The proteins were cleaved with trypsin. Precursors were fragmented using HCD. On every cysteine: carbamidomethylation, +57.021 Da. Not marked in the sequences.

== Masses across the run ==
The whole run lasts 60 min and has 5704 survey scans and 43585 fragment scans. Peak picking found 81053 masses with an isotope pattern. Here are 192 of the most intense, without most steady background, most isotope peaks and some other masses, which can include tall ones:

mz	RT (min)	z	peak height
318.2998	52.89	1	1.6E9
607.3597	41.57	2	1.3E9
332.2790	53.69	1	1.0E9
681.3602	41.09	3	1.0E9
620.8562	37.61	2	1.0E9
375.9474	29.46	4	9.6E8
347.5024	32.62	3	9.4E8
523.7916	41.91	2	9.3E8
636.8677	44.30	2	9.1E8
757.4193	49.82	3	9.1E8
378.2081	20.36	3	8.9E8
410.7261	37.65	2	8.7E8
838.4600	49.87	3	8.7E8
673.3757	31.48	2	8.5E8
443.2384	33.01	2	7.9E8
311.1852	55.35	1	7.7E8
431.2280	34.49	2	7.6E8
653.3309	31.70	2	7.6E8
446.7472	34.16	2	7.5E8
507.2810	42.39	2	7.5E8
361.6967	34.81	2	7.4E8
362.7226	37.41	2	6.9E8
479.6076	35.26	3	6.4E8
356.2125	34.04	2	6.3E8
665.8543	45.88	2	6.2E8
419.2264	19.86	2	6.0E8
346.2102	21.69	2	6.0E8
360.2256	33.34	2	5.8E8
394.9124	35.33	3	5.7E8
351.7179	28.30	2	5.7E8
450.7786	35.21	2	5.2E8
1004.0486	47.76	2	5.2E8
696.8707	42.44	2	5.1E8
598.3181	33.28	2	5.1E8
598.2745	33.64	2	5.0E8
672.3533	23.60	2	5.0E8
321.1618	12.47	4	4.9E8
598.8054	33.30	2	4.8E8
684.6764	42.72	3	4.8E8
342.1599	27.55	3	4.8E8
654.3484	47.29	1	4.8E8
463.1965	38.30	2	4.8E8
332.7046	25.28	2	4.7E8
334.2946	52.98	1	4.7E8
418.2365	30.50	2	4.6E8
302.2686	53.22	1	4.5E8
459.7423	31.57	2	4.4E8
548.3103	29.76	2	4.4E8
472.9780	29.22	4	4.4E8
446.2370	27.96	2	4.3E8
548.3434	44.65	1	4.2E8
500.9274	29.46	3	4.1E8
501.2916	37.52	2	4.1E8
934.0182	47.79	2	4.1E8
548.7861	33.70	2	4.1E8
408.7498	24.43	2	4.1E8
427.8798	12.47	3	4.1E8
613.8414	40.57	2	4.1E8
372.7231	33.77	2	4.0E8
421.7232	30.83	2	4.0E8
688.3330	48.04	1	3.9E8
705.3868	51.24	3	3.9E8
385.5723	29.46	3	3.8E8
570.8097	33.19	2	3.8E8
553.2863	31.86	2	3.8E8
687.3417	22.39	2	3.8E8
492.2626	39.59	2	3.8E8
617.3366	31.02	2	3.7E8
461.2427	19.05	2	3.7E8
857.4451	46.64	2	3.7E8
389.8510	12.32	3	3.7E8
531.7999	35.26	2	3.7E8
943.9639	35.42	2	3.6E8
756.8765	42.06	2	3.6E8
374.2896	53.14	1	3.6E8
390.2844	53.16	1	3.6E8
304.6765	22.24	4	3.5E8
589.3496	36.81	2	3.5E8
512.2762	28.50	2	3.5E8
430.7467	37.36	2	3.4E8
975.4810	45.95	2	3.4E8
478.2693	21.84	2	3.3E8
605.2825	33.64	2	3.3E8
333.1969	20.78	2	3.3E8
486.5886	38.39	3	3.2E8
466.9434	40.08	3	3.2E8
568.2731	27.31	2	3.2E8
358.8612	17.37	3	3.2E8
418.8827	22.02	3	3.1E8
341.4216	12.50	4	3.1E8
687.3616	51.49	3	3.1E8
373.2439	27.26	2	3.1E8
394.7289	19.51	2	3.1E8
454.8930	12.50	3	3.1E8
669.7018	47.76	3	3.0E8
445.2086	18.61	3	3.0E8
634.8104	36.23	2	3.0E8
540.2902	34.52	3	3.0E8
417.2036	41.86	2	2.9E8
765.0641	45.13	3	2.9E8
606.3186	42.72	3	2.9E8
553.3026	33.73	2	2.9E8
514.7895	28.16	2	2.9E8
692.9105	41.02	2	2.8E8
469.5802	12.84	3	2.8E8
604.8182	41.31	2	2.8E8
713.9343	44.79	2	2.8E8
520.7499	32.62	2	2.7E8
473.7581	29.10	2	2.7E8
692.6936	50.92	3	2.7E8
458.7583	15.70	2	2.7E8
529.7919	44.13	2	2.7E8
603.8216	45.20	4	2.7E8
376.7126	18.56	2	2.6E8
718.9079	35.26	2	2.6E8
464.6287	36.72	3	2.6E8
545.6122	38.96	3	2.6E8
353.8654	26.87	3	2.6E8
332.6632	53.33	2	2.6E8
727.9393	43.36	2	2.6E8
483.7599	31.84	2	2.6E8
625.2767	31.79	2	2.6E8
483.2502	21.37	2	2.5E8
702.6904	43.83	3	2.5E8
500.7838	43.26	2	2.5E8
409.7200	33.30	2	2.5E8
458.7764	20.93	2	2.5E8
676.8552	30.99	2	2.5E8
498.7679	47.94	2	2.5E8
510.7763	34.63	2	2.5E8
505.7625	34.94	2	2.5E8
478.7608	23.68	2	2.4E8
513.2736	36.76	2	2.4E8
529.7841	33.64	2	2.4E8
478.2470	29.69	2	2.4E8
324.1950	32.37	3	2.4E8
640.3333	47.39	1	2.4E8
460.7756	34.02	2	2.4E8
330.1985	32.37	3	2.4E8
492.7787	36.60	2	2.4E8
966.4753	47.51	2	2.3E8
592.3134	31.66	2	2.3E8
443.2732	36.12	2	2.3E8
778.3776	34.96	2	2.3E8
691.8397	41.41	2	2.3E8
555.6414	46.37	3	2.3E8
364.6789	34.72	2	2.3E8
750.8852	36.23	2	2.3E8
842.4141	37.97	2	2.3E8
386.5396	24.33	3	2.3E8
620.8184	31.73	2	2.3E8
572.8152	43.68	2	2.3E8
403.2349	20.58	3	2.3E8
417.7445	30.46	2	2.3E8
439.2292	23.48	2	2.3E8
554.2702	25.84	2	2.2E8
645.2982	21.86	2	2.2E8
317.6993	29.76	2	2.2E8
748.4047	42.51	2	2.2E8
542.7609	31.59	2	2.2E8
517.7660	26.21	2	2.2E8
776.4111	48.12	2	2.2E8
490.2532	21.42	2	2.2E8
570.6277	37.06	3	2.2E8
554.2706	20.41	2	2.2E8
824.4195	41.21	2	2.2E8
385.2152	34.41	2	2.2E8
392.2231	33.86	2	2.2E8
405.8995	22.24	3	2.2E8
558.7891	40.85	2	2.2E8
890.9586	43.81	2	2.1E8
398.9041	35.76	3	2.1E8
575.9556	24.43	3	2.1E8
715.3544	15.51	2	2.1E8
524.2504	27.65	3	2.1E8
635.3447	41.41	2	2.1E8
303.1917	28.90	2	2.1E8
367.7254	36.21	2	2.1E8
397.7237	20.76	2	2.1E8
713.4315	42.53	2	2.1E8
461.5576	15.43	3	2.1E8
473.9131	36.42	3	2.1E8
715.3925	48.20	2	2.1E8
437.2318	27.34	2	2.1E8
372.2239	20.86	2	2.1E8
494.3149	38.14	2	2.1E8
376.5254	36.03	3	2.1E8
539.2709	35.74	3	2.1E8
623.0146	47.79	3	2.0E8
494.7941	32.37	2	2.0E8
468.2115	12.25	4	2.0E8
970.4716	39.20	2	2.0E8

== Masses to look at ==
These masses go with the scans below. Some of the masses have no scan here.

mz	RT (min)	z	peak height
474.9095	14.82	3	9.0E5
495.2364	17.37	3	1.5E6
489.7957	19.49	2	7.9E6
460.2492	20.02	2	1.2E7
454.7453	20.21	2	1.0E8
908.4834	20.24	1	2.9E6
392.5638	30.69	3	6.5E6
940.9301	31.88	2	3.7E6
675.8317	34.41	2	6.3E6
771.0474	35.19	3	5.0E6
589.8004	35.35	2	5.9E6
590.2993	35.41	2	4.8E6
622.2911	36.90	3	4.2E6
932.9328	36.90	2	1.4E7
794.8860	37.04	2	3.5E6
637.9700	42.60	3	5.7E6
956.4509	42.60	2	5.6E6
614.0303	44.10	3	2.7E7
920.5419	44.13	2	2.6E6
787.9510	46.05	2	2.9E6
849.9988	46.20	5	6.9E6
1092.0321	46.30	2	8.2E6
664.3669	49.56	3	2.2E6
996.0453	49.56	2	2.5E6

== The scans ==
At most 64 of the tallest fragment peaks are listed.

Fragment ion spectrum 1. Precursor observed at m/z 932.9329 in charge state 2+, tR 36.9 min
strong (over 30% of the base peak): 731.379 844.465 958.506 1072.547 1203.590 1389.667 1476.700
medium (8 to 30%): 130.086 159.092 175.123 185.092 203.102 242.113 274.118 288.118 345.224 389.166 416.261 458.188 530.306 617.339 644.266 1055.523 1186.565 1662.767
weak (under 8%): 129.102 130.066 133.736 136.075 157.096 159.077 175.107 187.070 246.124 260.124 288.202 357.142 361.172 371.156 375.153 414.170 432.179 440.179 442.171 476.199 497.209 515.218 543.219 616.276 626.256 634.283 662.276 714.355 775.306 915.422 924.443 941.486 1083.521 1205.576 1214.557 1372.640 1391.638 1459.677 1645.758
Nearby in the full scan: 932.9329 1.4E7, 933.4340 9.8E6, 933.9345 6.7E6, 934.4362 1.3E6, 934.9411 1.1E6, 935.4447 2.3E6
Assignments: y2 +LR (288.202), y3 +G (345.224), y4 +A (416.261), y5 +N (530.306), y6 +S (617.339), y7 +N (731.379), y8 +L (844.465), y9 +N (958.506), y10 +N (1072.547), y11 +M (1203.590), y12 +W (1389.667), y13 +S (1476.700), y15 +GE (1662.767), b2 +TT (203.102), b3 +G (260.124), b4 +E (389.166), b5 +S (476.199), b6 +W (662.276), y7-NH3 (714.355), y9-NH3 (941.486), y10-NH3 (1055.523), y11-NH3 (1186.565), y12-NH3 (1372.640), y13-NH3 (1459.677), b2-H2O (185.092), b3-H2O (242.113), b4-H2O (371.156), b5-H2O (458.188), b6-H2O (644.266), b7-H2O (775.306), a2 (175.107), a4 (361.172), a6 (634.283), internal TG (159.077), internal GE (187.070), internal SW-CO (246.124), internal SW (274.118), internal TGE (288.118), internal TGES (375.153), imm. W (159.092)
Top candidate: TTGESWMNNLNSNAGLR, almost certain

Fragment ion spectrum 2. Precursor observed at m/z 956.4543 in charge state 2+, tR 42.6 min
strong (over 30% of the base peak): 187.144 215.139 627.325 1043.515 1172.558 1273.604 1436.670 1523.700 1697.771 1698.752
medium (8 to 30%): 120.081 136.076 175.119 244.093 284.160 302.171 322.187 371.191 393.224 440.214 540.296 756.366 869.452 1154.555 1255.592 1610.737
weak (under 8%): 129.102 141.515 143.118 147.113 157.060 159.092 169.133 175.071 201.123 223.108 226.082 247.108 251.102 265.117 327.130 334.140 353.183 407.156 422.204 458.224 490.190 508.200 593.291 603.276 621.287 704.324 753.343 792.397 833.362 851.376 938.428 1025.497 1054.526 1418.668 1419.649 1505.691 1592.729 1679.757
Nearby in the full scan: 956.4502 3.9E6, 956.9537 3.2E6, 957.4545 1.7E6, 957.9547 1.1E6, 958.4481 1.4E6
Assignments: y1 +R (175.119), y2 +F (322.187), y3 +A (393.224), y4 +F (540.296), y5 +S (627.325), y6 +E (756.366), y7 +L (869.452), y9 +SS (1043.515), y10 +E (1172.558), y11 +T (1273.604), y12 +Y (1436.670), y13 +S (1523.700), y14 +S (1610.737), y15 +S (1697.771), b2 +TL (215.139), b3 +S (302.171), y9-H2O (1025.497), y10-H2O (1154.555), y11-H2O (1255.592), y12-H2O (1418.668), y12-NH3 (1419.649), y13-H2O (1505.691), y13-H2O++ (753.343), y14-H2O (1592.729), y15-H2O (1679.757), b3-H2O (284.160), b4-H2O (371.191), b5-H2O (458.224), b6-H2O (621.287), b8-H2O (851.376), a2 (187.144), internal SS-H2O (157.060), internal SS (175.071), internal LS (201.123), internal SY-CO (223.108), internal YT-H2O (247.108), internal SY (251.102), internal YT (265.117), imm. F (120.081), imm. Y (136.076)
Top candidate: TLSSSYTESSLESFAFR, almost certain

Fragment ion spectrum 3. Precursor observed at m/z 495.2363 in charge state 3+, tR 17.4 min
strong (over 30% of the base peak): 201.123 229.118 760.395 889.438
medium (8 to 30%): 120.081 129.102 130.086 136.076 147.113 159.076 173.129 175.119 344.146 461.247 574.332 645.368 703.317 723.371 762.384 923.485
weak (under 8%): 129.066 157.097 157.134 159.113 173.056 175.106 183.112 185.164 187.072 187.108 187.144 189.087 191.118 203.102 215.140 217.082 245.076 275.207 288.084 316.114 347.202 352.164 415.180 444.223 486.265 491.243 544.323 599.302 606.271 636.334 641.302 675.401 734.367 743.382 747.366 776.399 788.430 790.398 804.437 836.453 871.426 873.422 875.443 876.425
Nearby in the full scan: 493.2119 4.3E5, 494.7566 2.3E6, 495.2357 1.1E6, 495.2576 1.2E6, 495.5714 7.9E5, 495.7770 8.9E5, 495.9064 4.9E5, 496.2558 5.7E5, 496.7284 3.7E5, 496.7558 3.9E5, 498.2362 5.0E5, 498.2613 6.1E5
Assignments: y1 +K (147.113), y2 +K (275.207), y5 +ETM (636.334), y6 +S (723.371), y7 +L (836.453), y8 +S (923.485), y12++ (641.302), b2 +TT (203.102), y1-H2O (129.102), y1-NH3 (130.086), a2 (175.106)
Top candidate: TTGDDASLSETMKK, highly likely

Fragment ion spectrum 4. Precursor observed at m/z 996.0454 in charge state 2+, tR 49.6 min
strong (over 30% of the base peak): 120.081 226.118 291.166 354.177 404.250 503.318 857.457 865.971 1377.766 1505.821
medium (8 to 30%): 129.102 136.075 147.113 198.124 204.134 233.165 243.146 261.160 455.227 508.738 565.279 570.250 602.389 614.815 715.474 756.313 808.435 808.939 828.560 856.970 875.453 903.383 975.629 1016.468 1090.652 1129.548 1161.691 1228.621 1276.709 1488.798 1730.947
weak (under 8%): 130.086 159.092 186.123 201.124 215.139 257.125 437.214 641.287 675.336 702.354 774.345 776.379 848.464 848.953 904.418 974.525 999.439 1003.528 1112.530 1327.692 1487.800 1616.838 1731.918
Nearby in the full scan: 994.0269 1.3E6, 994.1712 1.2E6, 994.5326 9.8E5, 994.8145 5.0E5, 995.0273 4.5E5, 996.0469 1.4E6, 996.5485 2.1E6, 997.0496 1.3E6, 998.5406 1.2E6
Assignments: y1 +K (147.113), y2 +G (204.134), y3 +S (291.166), y4 +L (404.250), y5 +V (503.318), y6 +V (602.389), y7 +L (715.474), y8 +I (828.560), y9 +F (975.629), y10 +D (1090.652), y11 +A (1161.691), y12 +D (1276.709), y13 +T (1377.766), y14 +Q (1505.821), y16 +PQ (1730.947), y16++ (865.971), b2 +FL (261.160), b9 (1016.468), y1-H2O (129.102), y1-NH3 (130.086), y2-H2O (186.123), y14-H2O (1487.800), y15-NH3 (1616.838), y15-H2O++ (808.435), y15-NH3++ (808.939), y16-H2O++ (856.970), y16-NH3++ (857.457), b2-H2O (243.146), b9-NH3 (999.439), a2 (233.165), internal PQ-CO (198.124), internal LS (201.124), internal PQ (226.118), internal QQ (257.125), internal PQQ (354.177), internal PQQT (455.227), internal PQQTD (570.250), internal PQQTDA (641.287), imm. F (120.081)
Top candidate: FLPQQTDADFILVVLSGK, almost certain

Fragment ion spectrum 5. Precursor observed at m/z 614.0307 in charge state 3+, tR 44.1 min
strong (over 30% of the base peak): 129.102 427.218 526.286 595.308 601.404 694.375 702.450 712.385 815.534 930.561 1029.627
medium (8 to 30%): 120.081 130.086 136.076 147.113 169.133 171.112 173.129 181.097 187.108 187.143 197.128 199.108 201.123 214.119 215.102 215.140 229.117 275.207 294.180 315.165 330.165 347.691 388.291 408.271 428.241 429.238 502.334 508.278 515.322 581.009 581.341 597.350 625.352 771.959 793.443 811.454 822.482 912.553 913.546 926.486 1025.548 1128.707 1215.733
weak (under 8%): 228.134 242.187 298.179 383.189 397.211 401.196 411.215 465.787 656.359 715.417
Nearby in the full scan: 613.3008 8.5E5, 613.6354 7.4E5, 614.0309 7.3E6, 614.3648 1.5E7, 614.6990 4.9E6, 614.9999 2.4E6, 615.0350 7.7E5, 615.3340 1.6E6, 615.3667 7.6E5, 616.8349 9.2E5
Assignments: y1 +K (147.113), y2 +K (275.207), y3 +L (388.291), y4 +N (502.334), y5 +V (601.404), y6 +T (702.450), y7 +L (815.534), y7++ (408.271), y8 +D (930.561), y8++ (465.787), y9 +V (1029.627), y9++ (515.322), y10 +V (1128.707), y11 +S (1215.733), y13++ +DV (715.417), y14++ +L (771.959), y15++ +T (822.482), y16+++ +P (581.009), b2 +VP (197.128), b3 +T (298.179), b5 +LD (526.286), b6 +V (625.352), b7 +S (712.385), b8 +V (811.454), b10 +VD (1025.548), y1-H2O (129.102), y1-NH3 (130.086), y8-H2O (912.553), b5-H2O (508.278), b7-H2O (694.375), b8-H2O (793.443), a2 (169.133), internal PT-CO (171.112), internal TV-CO (173.129), internal PT-H2O (181.097), internal VS (187.108), internal TL-CO (187.143), internal PT (199.108), internal TV (201.123), internal VN (214.119), internal DV (215.102), internal TL (215.140), internal NL (228.134), internal LD (229.117), internal LK (242.187), internal TVN (315.165), internal TLD (330.165), internal PTLD (427.218), y16+++ isotope (581.341)
Top candidate: VPTLDVSVVDLTVNLKK, highly likely; or PVTLDVSVVDLTVNLKK, less likely

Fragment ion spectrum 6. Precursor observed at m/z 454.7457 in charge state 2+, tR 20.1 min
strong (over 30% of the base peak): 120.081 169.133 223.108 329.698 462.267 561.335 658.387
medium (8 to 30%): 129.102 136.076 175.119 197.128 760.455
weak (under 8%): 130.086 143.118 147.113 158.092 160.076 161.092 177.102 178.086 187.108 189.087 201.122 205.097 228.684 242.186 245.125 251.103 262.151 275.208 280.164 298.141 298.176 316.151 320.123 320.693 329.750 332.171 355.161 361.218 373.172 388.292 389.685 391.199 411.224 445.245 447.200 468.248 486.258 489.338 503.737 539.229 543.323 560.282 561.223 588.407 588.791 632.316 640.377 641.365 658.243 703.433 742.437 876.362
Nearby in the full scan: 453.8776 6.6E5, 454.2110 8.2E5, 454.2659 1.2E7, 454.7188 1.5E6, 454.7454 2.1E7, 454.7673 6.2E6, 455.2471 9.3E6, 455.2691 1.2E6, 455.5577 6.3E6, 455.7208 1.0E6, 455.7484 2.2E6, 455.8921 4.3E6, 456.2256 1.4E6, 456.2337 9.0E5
Assignments: y1 +R (175.119), y2 +S (262.151), y3 +V (361.218), y4 +T (462.267), y5 +V (561.335), y6 +P (658.387), y6++ (329.698), b2 +SY (251.103), y1-NH3 (158.092), y2-NH3 (245.125), y4-NH3 (445.245), y5-H2O (543.323), y6-H2O (640.377), y6-NH3 (641.365), y6-H2O++ (320.693), a2 (223.108), internal PV-CO (169.133), internal VS (187.108), internal PV (197.128), internal VT (201.122), internal PVT-H2O (280.164), internal PVT (298.176), imm. Y (136.076)
Top candidate: SYPVTVSR, almost certain

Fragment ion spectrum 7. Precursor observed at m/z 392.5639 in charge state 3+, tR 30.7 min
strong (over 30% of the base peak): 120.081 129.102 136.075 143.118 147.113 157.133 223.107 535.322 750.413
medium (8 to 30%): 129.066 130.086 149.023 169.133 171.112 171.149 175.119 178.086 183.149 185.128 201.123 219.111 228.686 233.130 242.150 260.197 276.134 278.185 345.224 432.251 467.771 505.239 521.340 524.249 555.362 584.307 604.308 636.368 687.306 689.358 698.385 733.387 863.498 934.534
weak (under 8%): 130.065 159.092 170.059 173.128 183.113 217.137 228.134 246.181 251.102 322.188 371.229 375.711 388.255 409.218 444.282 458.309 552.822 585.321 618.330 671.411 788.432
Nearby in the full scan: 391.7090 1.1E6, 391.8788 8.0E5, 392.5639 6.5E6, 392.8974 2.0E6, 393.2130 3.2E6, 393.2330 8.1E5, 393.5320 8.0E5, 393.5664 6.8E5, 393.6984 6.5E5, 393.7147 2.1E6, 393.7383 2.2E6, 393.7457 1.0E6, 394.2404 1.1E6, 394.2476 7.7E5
Assignments: y1 +K (147.113), y2 +V (246.181), y4 +KF (521.340), y5 +D (636.368), y6 +N (750.413), y6++ (375.711), y7 +L (863.498), y7++ (432.251), y8 +A (934.534), y8++ (467.771), y10++ +GI (552.822), b2 +AG (129.066), b3 +I (242.150), y1-H2O (129.102), y1-NH3 (130.086), y6-NH3 (733.387), internal NDKF (505.239), imm. F (120.081)
Top candidate: AGIALNDKFVK, almost certain

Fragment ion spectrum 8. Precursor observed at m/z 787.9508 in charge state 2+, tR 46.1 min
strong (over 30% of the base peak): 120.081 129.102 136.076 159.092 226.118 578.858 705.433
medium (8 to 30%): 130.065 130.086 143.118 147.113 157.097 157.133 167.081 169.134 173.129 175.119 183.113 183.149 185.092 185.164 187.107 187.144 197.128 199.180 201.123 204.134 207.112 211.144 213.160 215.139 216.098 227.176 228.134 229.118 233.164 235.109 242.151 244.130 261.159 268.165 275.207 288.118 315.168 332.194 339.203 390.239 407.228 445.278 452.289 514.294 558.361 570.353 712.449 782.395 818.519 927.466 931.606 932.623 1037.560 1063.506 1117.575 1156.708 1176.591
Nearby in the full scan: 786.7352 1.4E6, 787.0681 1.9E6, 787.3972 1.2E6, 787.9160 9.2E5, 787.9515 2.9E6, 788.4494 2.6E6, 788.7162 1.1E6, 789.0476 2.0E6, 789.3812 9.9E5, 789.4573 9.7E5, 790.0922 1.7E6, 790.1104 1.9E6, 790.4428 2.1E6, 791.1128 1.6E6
Assignments: y1 +K (147.113), y2 +G (204.134), y3 +Q (332.194), y4 +I (445.278), y5 +I (558.361), y6 +F (705.433), y7 +I (818.519), y8 +L (931.606), y10 +PQ (1156.708), y10++ (578.858), b2 +FS (235.109), y1-H2O (129.102), y1-NH3 (130.086), y2-NH3 (187.107), y3-NH3 (315.168), y10-NH3++ (570.353), a2 (207.112), internal PQL (339.203), internal PQLI (452.289), imm. F (120.081)
Top candidate: FSPSPQLIFIIQGK, almost certain

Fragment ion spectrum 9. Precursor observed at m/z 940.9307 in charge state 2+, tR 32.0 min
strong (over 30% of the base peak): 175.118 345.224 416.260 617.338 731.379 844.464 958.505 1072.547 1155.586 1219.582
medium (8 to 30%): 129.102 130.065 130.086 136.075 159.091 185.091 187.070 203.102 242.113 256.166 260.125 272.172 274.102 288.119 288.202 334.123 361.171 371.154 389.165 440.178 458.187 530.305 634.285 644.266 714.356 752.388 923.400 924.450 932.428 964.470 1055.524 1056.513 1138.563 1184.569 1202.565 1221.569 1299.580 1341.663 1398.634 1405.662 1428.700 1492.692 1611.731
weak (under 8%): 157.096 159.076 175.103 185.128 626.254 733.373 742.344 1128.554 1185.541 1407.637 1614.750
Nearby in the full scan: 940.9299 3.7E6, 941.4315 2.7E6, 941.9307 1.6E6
Against scan 1, the neutral mass is about 16.00 Da heavier. Recurring here: scan 1's y3, y4, y5, y6, y7, y8, y9 and y10. Moved by the same mass: that scan's y11 to 1219.582, y12 to 1405.662, y13 to 1492.692.
Assignments: y1 +R (175.118), y2 +L (288.202), y3 +G (345.224), y4 +A (416.260), y5 +N (530.305), y6 +S (617.338), y7 +N (731.379), y8 +L (844.464), y9 +N (958.505), y10 +N (1072.547), y11 +M[+15.9949] (1219.582), y12 +W (1405.662), y13 +S (1492.692), b2 +TT (203.102), b3 +G (260.125), b4 +E (389.165), y7-NH3 (714.356), y10-NH3 (1055.524), y11-CH4SO (1155.586), y11-NH3 (1202.565), y12-CH4SO (1341.663), y13-CH4SO (1428.700), y15-CH4SO (1614.750), b2-H2O (185.091), b3-H2O (242.113), b4-H2O (371.154), b5-H2O (458.187), b6-H2O (644.266), a4 (361.171), internal TG (159.076), internal GE (187.070), internal GES (274.102), internal TGE (288.119), internal WM[+15.9949] (334.123), imm. W (159.091)
Top candidate: TTGESWM[+15.9949]NNLNSNAGLR, almost certain

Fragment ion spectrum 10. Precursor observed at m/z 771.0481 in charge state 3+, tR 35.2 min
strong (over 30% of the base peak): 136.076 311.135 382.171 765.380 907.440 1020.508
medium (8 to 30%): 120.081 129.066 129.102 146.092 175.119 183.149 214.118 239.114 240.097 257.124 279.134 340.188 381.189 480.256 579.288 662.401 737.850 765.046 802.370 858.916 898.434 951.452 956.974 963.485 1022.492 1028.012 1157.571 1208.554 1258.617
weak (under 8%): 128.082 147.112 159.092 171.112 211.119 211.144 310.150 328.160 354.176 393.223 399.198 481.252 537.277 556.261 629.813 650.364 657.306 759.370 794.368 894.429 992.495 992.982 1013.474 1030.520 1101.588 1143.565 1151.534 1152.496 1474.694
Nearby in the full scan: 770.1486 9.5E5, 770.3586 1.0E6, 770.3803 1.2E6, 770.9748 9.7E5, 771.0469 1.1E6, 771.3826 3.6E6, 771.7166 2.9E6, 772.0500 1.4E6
Assignments: y1 +R (175.119), y3 +FA (393.223), y6 +VAV (662.401), y9 +GED (963.485), y10 +G (1020.508), y11 +H (1157.571), y11++ (579.288), y12 +T (1258.617), y12++ (629.813), y14 +SE (1474.694), y14++ (737.850), y15++ +E (802.370), y16++ +L (858.916), y17++ +P (907.440), y18++ +V (956.974), y19++ +A (992.495), y20++ +A (1028.012), b2 +QQ (257.124), b3 +A (328.160), b4 +A (399.198), y17-H2O++ (898.434), b2-H2O (239.114), b2-NH3 (240.097), b3-H2O (310.150), b3-NH3 (311.135), b4-H2O (381.189), b4-NH3 (382.171), b5-H2O (480.256), b19-NH3++ (951.452), precursor-H2O+++ (765.046), precursor-NH3+++ (765.380), internal AV (171.112), internal PL-CO (183.149), internal PL (211.144), internal PLE (340.188), internal PLESE (556.261), internal PLESET (657.306), imm. F (120.081)
Top candidate: QQAAVPLESETHGGEDVAVFAR, almost certain

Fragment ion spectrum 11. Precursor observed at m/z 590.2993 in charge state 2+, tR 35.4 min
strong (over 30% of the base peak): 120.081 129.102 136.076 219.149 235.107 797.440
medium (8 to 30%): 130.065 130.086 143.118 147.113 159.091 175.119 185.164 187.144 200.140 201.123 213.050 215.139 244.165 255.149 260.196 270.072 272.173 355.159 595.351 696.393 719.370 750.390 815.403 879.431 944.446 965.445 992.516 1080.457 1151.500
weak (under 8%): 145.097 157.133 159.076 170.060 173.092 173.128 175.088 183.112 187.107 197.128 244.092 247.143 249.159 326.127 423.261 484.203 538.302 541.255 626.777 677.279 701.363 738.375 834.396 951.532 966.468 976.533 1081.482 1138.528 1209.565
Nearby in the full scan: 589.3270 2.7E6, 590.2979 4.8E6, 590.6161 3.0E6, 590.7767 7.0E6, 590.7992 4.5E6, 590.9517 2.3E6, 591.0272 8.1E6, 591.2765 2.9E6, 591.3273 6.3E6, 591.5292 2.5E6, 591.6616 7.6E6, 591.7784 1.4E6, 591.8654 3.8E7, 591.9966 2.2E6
Assignments: y1 +R (175.119), y6 (750.390), y7 +E (879.431), y8 +L (992.516), a2 (272.173), imm. Y (136.076), imm. W (159.091)
Top candidate: WLENANYLR via the M+1 peak, more likely than not

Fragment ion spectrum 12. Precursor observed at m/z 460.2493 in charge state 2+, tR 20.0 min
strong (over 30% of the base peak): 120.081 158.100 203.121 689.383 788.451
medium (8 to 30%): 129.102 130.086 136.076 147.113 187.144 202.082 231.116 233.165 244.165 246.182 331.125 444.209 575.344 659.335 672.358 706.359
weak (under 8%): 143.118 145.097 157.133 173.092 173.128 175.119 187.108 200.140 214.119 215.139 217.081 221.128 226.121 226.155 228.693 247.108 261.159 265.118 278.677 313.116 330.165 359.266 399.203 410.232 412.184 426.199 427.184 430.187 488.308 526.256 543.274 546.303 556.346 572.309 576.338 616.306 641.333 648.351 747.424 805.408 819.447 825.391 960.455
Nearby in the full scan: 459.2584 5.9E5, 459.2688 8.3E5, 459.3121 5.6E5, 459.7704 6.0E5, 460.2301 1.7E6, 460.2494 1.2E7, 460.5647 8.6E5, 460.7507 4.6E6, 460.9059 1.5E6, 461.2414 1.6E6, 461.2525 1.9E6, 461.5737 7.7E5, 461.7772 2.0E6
Assignments: y1 +K (147.113), y2 +V (246.182), y5 +ITD (575.344), y6 +N (689.383), y7 +V (788.451), b2 +MV (231.116), y1-H2O (129.102), y1-NH3 (130.086), y6-NH3 (672.358), a2 (203.121), internal IT-CO (187.144), internal VN (214.119), internal IT (215.139), internal TD (217.081), internal ITD (330.165), internal NITD (444.209)
Top candidate: MVNITDVK, highly likely

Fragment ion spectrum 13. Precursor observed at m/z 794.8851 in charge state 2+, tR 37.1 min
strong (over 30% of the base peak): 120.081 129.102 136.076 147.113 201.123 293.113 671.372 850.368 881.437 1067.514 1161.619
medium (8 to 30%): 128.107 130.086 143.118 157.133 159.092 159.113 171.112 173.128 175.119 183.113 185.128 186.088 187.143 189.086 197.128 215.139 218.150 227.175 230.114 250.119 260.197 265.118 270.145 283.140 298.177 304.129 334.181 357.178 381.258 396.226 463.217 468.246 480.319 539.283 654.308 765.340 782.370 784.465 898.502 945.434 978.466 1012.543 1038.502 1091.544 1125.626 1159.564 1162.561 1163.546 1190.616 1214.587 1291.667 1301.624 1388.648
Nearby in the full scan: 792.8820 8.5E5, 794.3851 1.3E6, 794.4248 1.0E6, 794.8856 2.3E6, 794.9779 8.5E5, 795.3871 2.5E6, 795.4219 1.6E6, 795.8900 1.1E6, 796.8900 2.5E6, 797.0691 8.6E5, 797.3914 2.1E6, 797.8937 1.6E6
Assignments: y1 +K (147.113), y2 +A (218.150), y4 +SY (468.246), y5 +A (539.283), y6 +D (654.308), y7 +Q (782.370), y8 +V (881.437), y9 +W (1067.514), y10 +F (1214.587), y11 +S (1301.624), y12 +S (1388.648), b2 +VT (201.123), y1-H2O (129.102), y1-NH3 (130.086), y7-NH3 (765.340), b2-H2O (183.113), b3-H2O (270.145), b4-H2O (357.178), a2 (173.128), internal TS (189.086), imm. F (120.081), imm. Y (136.076), imm. W (159.092)
Top candidate: VTSSFWVQDASYAK, almost certain

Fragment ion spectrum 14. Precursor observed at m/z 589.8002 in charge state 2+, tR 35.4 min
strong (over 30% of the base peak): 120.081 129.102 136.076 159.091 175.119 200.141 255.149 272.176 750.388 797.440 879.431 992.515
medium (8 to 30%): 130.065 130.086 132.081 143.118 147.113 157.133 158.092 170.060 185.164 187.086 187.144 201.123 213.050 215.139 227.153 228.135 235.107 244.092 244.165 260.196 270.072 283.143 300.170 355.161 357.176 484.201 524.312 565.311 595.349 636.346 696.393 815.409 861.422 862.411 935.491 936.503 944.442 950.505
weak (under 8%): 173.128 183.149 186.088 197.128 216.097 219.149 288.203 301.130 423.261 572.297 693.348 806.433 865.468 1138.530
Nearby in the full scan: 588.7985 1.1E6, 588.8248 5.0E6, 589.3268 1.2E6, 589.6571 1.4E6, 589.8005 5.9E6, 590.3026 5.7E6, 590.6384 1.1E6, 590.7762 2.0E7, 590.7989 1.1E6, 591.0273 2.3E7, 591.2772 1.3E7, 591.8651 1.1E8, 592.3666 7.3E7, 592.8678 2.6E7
Assignments: y1 +R (175.119), y2 +L (288.203), y4 +NY (565.311), y5 +A (636.346), y6 +N (750.388), y7 +E (879.431), y8 +L (992.515), b2 +WL (300.170), y1-NH3 (158.092), y7-H2O (861.422), y7-NH3 (862.411), a2 (272.176), internal LEN (357.176), imm. Y (136.076), imm. W (159.091)
Top candidate: WLENANYLR, almost certain

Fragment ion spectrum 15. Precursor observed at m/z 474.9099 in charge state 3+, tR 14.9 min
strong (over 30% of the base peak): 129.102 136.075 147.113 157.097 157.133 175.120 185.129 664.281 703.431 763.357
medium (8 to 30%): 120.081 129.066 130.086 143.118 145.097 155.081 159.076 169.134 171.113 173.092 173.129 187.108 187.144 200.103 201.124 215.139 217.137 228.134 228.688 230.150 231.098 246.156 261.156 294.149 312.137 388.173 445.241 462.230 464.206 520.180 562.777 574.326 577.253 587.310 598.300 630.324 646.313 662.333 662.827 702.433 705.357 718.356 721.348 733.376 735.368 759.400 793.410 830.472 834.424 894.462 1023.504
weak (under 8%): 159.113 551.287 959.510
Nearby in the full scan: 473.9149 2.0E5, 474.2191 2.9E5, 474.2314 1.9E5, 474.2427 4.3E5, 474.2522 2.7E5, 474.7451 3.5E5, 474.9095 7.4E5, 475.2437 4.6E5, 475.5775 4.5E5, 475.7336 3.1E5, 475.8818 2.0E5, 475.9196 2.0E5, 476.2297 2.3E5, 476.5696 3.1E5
Assignments: y1 +K (147.113), y2 +M[+15.9949] (294.149), y4 +KE (551.287), y6 +EL (793.410), y7 +T (894.462), y8 +E (1023.504), y9++ +T (562.777), y10++ +A (598.300), y12++ +GA (662.333), b2 +VG (157.097), b3 +A (228.134), y1-NH3 (130.086), y2-CH4SO (230.150), y8-CH4SO (959.510), y12-CH4SO++ (630.324), a2 (129.102), internal GAA (200.103)
Top candidate: VGAATETELKEM[+15.9949]K, almost certain

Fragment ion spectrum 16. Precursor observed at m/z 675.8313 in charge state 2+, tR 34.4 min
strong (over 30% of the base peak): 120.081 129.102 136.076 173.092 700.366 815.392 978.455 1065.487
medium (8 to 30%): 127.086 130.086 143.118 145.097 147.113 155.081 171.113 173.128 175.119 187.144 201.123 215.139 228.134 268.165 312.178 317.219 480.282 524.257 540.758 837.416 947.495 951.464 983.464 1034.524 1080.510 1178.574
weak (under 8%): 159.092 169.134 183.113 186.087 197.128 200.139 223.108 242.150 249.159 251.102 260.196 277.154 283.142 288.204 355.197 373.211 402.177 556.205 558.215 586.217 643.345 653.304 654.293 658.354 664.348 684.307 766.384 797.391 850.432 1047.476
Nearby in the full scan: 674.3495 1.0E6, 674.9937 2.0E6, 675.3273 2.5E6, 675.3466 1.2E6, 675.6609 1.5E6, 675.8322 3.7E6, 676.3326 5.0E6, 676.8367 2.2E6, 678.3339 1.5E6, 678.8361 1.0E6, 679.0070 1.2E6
Assignments: y1 +K (147.113), y2 +I (260.196), y3 +G (317.219), y4 +Y (480.282), y5 +Y (643.345), y6 +G (700.366), y7 +D (815.392), y8 +Y (978.455), y9 +S (1065.487), y10 +I (1178.574), b2 +AT (173.092), b4 +IS (373.211), y1-H2O (129.102), y1-NH3 (130.086), y9-H2O (1047.476), b2-H2O (155.081), b3-H2O (268.165), b4-H2O (355.197), a2 (145.097), internal GI-CO (143.118), internal GI (171.113), internal IS-CO (173.128), internal IS-H2O (183.113), internal TI-CO (187.144), internal TI-H2O (197.128), internal IS (201.123), internal TI (215.139), internal SY-CO (223.108), internal SY (251.102), imm. Y (136.076)
Top candidate: ATISYDGYYGIK, almost certain

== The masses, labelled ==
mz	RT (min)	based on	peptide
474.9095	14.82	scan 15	VGAATETELKEM[+15.9949]K
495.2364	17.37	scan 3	TTGDDASLSETMKK
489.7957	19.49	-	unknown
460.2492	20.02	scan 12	MVNITDVK
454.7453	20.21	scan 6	SYPVTVSR
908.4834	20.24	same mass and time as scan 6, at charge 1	SYPVTVSR
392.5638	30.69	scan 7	AGIALNDKFVK
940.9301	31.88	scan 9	TTGESWM[+15.9949]NNLNSNAGLR
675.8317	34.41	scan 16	ATISYDGYYGIK
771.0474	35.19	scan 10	QQAAVPLESETHGGEDVAVFAR
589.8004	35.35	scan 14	WLENANYLR
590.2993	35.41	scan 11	WLENANYLR via the M+1 peak (uncertain)
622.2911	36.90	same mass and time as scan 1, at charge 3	TTGESWMNNLNSNAGLR
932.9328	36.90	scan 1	TTGESWMNNLNSNAGLR
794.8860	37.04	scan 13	VTSSFWVQDASYAK
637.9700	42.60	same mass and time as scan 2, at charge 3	TLSSSYTESSLESFAFR
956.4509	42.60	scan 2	TLSSSYTESSLESFAFR
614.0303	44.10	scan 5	VPTLDVSVVDLTVNLKK
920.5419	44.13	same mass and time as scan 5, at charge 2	VPTLDVSVVDLTVNLKK
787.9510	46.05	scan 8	FSPSPQLIFIIQGK
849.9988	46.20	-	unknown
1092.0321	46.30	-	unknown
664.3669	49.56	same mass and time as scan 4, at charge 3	FLPQQTDADFILVVLSGK
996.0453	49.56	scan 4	FLPQQTDADFILVVLSGK